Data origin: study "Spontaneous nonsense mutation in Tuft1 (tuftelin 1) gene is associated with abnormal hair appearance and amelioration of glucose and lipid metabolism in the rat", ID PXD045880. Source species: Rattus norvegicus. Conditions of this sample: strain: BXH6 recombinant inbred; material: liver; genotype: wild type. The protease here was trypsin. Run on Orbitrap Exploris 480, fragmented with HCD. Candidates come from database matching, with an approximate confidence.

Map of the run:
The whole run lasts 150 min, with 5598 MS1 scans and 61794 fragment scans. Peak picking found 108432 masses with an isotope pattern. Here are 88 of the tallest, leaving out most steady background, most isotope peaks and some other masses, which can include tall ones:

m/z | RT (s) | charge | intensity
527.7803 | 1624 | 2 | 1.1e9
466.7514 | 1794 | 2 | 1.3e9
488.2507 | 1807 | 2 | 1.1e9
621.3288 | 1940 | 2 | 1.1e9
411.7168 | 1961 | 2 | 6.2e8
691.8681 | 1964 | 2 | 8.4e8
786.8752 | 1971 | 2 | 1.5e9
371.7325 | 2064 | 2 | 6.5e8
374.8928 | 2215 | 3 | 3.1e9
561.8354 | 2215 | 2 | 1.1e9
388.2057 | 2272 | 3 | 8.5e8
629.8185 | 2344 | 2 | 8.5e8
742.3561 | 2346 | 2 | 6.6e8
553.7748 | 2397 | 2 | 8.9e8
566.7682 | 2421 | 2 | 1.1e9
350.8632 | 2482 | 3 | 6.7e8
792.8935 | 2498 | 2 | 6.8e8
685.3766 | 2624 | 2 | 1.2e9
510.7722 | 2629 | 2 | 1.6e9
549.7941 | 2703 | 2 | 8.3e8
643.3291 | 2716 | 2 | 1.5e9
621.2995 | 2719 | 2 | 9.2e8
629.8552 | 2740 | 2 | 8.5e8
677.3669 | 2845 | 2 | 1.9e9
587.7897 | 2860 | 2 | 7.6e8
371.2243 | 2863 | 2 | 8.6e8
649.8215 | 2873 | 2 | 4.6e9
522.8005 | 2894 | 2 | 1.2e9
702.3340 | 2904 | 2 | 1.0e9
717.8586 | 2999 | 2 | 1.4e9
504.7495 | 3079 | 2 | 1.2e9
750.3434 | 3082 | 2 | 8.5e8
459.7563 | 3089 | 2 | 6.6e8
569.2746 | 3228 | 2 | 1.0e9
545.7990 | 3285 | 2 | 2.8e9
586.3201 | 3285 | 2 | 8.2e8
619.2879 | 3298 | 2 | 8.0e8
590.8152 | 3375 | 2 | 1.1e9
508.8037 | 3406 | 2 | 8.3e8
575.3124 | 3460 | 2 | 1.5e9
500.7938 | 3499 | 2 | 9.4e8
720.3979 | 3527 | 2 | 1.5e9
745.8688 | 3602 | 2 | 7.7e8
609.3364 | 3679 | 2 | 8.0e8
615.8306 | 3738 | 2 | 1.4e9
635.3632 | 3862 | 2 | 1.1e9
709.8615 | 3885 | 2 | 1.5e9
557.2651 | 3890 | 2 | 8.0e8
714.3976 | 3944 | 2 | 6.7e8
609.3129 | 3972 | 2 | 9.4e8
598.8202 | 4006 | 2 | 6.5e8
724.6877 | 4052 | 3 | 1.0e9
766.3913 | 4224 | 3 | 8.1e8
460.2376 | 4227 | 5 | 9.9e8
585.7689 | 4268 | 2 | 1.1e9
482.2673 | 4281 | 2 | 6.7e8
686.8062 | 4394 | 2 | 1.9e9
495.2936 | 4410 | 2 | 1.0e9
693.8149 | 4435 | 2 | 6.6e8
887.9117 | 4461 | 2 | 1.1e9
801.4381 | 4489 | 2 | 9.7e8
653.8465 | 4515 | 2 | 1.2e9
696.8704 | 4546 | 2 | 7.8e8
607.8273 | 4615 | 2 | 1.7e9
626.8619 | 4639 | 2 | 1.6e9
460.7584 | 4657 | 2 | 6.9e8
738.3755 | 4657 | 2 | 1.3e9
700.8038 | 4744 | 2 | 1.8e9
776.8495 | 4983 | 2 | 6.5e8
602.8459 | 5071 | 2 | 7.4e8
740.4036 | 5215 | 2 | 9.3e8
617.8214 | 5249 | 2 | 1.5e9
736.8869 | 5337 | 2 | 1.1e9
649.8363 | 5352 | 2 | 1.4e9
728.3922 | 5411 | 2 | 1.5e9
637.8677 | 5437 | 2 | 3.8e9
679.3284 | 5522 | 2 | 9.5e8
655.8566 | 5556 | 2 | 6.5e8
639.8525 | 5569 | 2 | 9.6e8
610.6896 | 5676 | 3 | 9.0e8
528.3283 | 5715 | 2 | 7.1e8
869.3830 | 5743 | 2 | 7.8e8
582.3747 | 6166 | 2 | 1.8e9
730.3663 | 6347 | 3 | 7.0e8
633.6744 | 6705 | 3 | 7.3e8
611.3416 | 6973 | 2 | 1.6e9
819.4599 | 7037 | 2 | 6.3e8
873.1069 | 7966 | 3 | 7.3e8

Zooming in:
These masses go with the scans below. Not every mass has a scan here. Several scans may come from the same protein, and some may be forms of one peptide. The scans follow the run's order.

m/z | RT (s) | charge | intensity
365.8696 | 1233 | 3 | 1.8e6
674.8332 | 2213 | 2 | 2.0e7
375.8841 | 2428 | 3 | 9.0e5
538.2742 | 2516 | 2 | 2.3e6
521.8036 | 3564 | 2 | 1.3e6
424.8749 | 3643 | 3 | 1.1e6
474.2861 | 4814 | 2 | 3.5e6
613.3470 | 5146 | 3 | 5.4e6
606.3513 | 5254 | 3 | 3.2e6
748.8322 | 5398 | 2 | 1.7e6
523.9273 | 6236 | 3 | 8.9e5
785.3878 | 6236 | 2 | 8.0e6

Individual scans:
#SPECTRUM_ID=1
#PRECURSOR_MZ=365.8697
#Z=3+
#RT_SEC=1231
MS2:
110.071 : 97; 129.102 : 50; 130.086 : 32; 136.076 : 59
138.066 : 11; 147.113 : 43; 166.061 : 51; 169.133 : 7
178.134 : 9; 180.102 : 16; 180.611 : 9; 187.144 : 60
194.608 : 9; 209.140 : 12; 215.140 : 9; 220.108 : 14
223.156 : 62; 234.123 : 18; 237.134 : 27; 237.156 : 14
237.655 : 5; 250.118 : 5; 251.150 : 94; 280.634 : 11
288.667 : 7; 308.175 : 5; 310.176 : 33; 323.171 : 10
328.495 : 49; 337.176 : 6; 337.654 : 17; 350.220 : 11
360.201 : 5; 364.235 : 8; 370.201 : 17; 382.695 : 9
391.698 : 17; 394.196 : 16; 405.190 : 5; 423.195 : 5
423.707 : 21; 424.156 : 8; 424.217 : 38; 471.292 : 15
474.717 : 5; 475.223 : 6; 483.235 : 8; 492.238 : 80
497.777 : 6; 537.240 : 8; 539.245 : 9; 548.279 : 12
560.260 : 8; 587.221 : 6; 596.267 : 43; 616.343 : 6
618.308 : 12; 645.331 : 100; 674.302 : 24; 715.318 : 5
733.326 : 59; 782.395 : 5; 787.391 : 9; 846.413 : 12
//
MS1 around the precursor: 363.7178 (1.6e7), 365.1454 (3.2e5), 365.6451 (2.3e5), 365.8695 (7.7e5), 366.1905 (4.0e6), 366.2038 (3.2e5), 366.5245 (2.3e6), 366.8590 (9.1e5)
Ranked matches: {"TLVHPSTGQR": 0.99}
Interpreted peaks: 110.071: immonium H; 187.144: a2; 215.140: b2; 323.171: y6++; 350.220: int(LVH); 360.201: y3; 382.695: y7-H2O++; 391.698: y7++; 497.777: y9++; 548.279: y5; 645.331: y6; 782.395: y7

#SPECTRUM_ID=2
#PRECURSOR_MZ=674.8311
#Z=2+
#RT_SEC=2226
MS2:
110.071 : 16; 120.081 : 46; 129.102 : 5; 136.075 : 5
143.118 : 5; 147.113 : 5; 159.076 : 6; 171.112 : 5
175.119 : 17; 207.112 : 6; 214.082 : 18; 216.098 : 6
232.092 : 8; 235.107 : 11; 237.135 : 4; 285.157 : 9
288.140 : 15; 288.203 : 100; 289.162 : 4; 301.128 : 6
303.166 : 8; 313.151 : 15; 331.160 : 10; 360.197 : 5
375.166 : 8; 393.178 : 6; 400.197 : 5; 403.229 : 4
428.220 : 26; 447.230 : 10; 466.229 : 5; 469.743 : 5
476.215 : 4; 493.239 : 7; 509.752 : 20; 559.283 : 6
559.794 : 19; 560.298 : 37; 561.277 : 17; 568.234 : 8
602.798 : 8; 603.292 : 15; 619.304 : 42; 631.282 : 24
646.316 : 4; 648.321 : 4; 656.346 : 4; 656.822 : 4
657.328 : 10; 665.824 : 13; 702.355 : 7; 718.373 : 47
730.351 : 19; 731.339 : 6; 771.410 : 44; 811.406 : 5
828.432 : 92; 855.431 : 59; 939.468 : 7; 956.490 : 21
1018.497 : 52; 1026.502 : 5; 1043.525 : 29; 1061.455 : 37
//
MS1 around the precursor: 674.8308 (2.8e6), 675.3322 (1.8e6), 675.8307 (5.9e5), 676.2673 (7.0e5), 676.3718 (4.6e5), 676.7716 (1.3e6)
Ranked matches: {"GSSVYHVSEDLR": 0.99}
Interpreted peaks: 110.071: immonium H; 136.075: immonium Y; 175.119: y1; 214.082: b3-H2O; 232.092: b3; 237.135: int(HV); 288.203: y2; 301.128: int(YH); 303.166: a4; 313.151: b4-H2O; 331.160: b4; 400.197: int(VYH); 403.229: y3; 428.220: y7++; 476.215: b5-H2O; 509.752: y8++; 559.283: y9++; 602.798: y10++; 603.292: a6; 619.304: y5; 631.282: b6; 646.316: y11++; 665.824: precursor-H2O++; 702.355: a7; 718.373: y6; 730.351: b7; 855.431: y7; 1018.497: y8; 1061.455: b10

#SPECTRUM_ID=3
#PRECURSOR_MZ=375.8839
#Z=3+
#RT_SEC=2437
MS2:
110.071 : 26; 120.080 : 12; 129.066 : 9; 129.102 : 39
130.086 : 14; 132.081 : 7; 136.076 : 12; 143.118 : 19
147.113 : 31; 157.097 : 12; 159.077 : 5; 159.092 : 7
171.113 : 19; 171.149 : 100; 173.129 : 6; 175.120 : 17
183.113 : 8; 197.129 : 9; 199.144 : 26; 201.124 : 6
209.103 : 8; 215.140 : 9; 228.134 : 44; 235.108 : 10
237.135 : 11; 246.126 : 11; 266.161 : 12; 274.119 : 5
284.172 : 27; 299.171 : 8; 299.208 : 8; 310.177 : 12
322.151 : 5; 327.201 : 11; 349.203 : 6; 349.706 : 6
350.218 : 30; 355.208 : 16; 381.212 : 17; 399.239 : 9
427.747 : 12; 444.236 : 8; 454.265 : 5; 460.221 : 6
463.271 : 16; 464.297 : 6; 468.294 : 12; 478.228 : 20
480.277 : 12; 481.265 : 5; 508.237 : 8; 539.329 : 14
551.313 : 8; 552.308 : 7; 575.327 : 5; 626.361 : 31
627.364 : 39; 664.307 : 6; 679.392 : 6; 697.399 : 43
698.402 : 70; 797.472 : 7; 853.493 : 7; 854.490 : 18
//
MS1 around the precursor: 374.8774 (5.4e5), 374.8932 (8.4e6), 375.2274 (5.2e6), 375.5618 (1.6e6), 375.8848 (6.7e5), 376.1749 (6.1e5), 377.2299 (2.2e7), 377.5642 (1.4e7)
Ranked matches: {"VHLPQAVAYK": 0.90}
Interpreted peaks: 110.071: immonium H; 129.102: y1-H2O; 130.086: y1-NH3; 136.076: immonium Y; 147.113: y1; 237.135: b2; 310.177: y2; 350.218: b3; 381.212: y3; 480.277: y4; 481.265: b9-H2O++; 551.313: y5; 575.327: b5
Apparently also in the isolation window: VVAGVASALAHK, charge 3, m/z 374.89; its peaks: 199.144: b2; 284.172: y2; 327.201: b4; 355.208: y3; 468.294: y4; 539.329: y5; 626.361: y6; 697.399: y7; 853.493: y9

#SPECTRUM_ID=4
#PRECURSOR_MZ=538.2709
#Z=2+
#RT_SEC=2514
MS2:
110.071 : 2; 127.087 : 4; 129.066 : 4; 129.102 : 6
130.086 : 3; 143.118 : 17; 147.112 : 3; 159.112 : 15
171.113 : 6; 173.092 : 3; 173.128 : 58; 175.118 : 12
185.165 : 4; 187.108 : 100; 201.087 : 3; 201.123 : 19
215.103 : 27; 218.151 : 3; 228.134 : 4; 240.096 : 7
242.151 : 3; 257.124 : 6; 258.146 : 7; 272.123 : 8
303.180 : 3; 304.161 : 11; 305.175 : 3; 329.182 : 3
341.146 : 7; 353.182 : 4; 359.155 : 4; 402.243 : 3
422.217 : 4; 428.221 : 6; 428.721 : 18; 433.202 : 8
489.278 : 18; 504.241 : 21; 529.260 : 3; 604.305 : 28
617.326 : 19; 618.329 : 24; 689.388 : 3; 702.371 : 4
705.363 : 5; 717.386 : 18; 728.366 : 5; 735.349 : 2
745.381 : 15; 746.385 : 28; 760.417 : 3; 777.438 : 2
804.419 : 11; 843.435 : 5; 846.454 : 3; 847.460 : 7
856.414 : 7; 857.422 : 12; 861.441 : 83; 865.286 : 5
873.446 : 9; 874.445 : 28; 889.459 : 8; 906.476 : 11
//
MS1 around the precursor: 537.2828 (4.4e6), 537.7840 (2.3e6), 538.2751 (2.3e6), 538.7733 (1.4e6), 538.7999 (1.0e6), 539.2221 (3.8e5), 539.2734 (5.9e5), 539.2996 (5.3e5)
Ranked matches: {"DVGSLDSVQR": 0.99}
Interpreted peaks: 173.128: int(SL-CO); 175.118: y1; 187.108: a2; 201.123: int(SL); 215.103: b2; 228.134: int(VQ); 258.146: int(GSL); 272.123: b3; 303.180: y2; 341.146: b4-H2O; 359.155: b4; 402.243: y3; 422.217: y8-H2O++; 489.278: y4; 529.260: precursor-H2O++; 604.305: y5; 717.386: y6; 804.419: y7; 843.435: y8-H2O; 861.441: y8

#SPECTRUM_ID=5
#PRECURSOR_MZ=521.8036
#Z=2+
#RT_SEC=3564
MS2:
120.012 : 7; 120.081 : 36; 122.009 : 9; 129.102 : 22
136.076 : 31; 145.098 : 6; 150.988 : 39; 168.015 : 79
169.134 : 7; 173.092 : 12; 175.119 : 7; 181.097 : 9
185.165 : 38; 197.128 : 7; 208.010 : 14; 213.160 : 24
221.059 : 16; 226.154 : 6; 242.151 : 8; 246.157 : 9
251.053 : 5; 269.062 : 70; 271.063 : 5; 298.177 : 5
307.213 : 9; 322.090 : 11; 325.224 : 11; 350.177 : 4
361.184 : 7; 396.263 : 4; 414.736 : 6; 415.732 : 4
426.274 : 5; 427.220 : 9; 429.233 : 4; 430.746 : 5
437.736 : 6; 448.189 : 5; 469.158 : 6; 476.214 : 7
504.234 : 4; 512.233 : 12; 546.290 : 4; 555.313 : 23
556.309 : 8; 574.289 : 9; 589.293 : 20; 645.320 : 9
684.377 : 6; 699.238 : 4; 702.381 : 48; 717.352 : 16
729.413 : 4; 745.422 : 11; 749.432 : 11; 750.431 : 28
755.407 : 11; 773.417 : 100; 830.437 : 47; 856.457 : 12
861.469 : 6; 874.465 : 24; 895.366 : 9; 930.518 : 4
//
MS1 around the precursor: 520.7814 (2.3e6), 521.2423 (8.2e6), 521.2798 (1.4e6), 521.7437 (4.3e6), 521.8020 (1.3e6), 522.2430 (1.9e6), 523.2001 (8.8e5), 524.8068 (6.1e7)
Ranked matches: {"LVGREEALR": 0.90}
Interpreted peaks: 175.119: y1; 185.165: a2; 213.160: b2; 415.732: y7++; 426.274: b4; 684.377: b6; 755.407: b7; 773.417: y6; 830.437: y7

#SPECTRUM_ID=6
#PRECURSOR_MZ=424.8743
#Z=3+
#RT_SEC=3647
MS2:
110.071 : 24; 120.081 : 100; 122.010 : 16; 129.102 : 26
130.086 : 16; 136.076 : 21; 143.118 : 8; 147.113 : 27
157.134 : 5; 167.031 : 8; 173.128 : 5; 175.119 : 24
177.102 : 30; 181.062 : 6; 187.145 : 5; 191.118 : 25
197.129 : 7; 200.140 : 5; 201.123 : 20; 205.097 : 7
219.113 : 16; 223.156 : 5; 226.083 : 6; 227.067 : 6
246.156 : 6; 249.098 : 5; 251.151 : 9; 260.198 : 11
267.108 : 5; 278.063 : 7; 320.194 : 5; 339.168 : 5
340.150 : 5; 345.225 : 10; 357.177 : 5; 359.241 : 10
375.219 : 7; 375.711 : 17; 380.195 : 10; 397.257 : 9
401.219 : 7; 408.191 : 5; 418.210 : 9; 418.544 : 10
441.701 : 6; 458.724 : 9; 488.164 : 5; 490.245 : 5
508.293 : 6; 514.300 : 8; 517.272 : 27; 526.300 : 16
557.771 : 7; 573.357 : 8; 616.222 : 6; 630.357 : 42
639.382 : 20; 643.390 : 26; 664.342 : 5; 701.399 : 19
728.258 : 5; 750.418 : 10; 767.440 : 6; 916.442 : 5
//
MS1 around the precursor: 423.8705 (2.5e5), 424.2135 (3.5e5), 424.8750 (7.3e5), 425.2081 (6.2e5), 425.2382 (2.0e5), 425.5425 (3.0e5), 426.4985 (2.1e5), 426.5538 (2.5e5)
Ranked matches: {"QDLC(+45.99)QLEHIK": 0.99}
Interpreted peaks: 110.071: immonium H; 129.102: y1-H2O; 130.086: y1-NH3; 147.113: y1; 226.083: b2-H2O; 227.067: b2-NH3; 260.198: y2; 320.194: y5++; 339.168: b3-H2O; 340.150: b3-NH3; 357.177: b3; 375.219: y6-H2O++; 375.711: y6-NH3++; 380.195: int(LEH); 397.257: y3; 458.724: y7++; 488.164: b4-H2O; 508.293: y4-H2O; 526.300: y4; 616.222: b5-H2O; 639.382: y5; 750.418: y6-NH3; 767.440: y6; 916.442: y7

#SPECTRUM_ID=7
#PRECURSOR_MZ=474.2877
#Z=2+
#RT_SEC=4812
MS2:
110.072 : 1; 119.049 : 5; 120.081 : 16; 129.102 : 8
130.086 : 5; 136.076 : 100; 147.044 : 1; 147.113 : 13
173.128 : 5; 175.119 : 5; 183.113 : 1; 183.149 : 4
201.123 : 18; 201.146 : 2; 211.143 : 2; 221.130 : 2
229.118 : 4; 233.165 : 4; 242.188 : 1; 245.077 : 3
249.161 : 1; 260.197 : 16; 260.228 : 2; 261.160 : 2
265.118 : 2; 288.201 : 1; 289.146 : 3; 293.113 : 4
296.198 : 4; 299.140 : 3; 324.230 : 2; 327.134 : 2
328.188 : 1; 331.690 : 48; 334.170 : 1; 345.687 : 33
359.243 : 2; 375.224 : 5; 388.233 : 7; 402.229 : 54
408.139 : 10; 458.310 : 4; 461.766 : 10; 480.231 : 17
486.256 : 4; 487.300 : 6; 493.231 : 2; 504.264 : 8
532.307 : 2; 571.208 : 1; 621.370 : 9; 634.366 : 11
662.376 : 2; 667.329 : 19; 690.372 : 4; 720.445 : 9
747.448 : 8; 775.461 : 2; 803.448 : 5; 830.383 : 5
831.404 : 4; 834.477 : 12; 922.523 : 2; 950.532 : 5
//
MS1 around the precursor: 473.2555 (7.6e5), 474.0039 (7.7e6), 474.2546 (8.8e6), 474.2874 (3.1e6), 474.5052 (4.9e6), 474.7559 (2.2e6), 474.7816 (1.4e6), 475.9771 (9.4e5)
Ranked matches: {"LSLFQAIR": 0.98}
Interpreted peaks: 120.081: immonium F; 173.128: a2; 175.119: y1; 183.113: b2-H2O; 201.123: b2; 288.201: y2; 296.198: b3-H2O; 359.243: y3; 487.300: y4; 634.366: y5; 747.448: y6; 834.477: y7

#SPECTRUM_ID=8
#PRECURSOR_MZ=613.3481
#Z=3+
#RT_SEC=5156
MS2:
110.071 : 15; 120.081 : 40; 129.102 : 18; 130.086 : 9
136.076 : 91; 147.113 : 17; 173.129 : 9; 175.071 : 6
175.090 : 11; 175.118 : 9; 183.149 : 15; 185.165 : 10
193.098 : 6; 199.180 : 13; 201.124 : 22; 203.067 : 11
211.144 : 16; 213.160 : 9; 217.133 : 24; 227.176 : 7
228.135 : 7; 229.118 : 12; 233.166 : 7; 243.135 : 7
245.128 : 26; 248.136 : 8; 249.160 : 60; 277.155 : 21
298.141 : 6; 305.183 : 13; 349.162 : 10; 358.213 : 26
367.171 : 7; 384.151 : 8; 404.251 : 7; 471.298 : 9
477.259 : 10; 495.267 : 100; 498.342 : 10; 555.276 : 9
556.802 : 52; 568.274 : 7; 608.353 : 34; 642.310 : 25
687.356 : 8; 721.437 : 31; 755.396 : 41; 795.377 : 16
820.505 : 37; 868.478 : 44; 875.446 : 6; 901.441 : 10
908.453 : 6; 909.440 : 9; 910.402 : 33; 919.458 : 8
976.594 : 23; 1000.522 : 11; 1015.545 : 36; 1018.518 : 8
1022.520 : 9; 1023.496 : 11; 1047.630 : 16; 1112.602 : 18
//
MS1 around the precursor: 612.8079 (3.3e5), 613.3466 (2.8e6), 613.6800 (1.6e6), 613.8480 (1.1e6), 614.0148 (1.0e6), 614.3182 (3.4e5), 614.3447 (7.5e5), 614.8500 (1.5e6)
Ranked matches: {"YLEGTGGLAGVVLLPGGHK": 0.99}
Interpreted peaks: 110.071: immonium H; 129.102: y1-H2O; 130.086: y1-NH3; 136.076: immonium Y; 147.113: y1; 183.149: int(LP-CO); 185.165: int(VL-CO); 199.180: int(LL-CO); 211.144: int(LP); 213.160: int(VL); 227.176: int(LL); 228.135: int(GGL); 243.135: int(LE); 248.136: y5++; 249.160: a2; 277.155: b2; 349.162: int(PGGH); 495.267: y5; 608.353: y6; 721.437: y7; 820.505: y8; 901.441: b10-H2O; 919.458: b10; 976.594: y10; 1018.518: b11; 1047.630: y11

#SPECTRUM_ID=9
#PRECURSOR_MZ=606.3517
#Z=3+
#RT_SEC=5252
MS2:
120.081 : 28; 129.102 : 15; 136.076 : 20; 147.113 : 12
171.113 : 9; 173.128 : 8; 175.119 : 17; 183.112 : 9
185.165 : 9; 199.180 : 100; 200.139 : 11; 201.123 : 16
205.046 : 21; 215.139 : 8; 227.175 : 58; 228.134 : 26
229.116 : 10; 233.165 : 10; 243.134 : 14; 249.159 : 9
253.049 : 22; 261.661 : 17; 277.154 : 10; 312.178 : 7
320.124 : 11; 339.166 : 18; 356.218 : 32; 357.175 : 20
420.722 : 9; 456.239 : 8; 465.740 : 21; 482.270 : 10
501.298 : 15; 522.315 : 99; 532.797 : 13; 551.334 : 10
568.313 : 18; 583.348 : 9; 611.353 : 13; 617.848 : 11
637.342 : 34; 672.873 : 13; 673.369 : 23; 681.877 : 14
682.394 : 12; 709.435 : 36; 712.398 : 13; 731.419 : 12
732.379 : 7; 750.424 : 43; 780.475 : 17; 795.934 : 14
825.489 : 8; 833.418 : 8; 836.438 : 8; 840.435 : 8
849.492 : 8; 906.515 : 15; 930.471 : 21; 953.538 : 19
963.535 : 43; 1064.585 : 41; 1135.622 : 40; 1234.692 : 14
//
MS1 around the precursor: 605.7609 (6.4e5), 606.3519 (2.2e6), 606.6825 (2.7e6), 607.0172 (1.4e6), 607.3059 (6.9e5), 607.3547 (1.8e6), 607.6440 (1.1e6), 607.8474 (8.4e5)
Ranked matches: {"LLEVQVATGGVIDPLHR": 0.99}
Interpreted peaks: 171.113: int(VA); 175.119: y1; 199.180: a2; 200.139: int(VQ-CO); 201.123: int(EV-CO); 215.139: int(LE-CO); 227.175: b2; 228.134: int(VQ); 229.116: int(EV); 243.134: int(LE); 261.661: y4++; 312.178: y2; 339.166: int(EVQ-H2O); 356.218: b3; 357.175: int(EVQ); 482.270: y9++; 522.315: y4; 532.797: y10++; 568.313: y11++; 583.348: b5; 617.848: y12++; 637.342: y5; 672.873: y13-H2O++; 673.369: y13-NH3++; 681.877: y13++; 731.419: y14++; 750.424: y6; 795.934: y15++; 849.492: y7; 906.515: y8; 963.535: y9; 1064.585: y10; 1135.622: y11; 1234.692: y12

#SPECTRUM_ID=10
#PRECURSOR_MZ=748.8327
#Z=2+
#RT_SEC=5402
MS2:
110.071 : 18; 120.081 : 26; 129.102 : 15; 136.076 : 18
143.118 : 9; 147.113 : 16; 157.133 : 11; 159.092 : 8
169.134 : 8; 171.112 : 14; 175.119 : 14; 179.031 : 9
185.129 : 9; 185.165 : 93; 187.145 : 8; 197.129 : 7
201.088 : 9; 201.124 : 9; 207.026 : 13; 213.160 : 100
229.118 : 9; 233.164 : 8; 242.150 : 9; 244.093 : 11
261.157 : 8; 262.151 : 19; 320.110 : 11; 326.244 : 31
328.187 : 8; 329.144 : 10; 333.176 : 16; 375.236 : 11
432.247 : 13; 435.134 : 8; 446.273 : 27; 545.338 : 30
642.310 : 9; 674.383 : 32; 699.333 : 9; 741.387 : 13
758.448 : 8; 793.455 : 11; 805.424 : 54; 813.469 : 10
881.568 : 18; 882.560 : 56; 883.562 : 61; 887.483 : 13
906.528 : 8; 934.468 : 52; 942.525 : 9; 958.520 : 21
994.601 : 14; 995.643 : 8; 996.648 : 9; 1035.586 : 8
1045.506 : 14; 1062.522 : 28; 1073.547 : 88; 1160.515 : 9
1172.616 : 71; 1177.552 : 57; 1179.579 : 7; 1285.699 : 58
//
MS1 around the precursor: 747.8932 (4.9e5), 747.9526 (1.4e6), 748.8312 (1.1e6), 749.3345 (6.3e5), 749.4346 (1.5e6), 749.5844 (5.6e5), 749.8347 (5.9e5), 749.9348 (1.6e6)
Ranked matches: {"GC(+45.99)IDQEMEVALSR": 0.99}
Interpreted peaks: 175.119: y1; 179.031: a2; 207.026: b2; 262.151: y2; 320.110: b3; 375.236: y3; 435.134: b4; 446.273: y4; 545.338: y5; 674.383: y6; 805.424: y7; 934.468: y8; 1045.506: y9-NH3; 1062.522: y9; 1160.515: y10-NH3; 1177.552: y10

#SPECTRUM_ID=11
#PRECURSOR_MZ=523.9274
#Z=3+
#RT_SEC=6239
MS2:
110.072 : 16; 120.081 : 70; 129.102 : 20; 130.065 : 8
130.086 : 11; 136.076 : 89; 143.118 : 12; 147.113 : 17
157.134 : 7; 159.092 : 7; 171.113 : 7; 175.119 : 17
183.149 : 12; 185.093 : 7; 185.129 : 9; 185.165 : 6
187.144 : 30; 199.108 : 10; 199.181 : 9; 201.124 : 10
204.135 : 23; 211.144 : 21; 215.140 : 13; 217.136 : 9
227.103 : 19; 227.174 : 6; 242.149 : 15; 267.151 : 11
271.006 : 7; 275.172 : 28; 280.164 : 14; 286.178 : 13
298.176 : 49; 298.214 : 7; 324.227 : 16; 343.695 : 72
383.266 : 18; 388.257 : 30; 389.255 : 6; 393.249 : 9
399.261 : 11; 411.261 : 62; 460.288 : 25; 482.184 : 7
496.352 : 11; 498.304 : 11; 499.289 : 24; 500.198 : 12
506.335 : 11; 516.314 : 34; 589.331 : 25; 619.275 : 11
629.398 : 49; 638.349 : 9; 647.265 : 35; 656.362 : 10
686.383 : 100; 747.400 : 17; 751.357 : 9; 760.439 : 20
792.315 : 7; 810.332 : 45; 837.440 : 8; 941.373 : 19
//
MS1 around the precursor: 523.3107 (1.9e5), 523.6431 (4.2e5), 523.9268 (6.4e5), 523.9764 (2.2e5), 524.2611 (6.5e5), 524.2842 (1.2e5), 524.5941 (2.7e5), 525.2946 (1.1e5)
Ranked matches: {"DPETGFYMLQLAGK": 0.99}
Interpreted peaks: 120.081: immonium F; 129.102: y1-H2O; 130.086: y1-NH3; 136.076: immonium Y; 147.113: y1; 185.093: a2; 204.135: y2; 242.149: int(LAG); 275.172: y3; 388.257: y4; 482.184: b5-H2O; 499.289: y5-NH3; 500.198: b5; 516.314: y5; 619.275: a6; 629.398: y6; 647.265: b6; 760.439: y7; 792.315: b7-H2O; 810.332: b7; 941.373: b8
Apparently also in the isolation window: TIAIIAEGIPEALTR, charge 3, m/z 523.31; its peaks: 175.119: y1; 215.140: b2; 286.178: b3; 399.261: b4; 460.288: y4; 589.331: y5; 686.383: y6

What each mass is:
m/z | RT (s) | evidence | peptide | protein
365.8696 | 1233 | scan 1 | TLVHPSTGQR | Eppk1
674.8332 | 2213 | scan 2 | GSSVYHVSEDLR | Eppk1
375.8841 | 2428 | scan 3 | VHLPQAVAYK | Eppk1
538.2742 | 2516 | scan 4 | DVGSLDSVQR | Eppk1
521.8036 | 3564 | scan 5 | LVGREEALR | Eppk1
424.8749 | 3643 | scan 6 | QDLC(+45.99)QLEHIK | Eppk1
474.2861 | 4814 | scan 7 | LSLFQAIR | Eppk1
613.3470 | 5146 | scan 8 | YLEGTGGLAGVVLLPGGHK | Eppk1
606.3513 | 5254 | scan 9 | LLEVQVATGGVIDPLHR | Eppk1
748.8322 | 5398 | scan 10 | GC(+45.99)IDQEMEVALSR | Eppk1
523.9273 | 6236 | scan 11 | DPETGFYMLQLAGK | Eppk1
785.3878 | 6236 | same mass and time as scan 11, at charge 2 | DPETGFYMLQLAGK | Eppk1

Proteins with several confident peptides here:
- Scans 1, 2, 3, 4, 5, 6, 7, 8, 9, 10 and 11: 11 peptides of Epiplakin 1 (Eppk1, A0A8I6AHY5). These scans cover residues 138-145, 287-305, 334-343, 603-612, 1075-1087, 1380-1389, 1889-1898, 2005-2030 and 2415-2440 of its 4488 residues.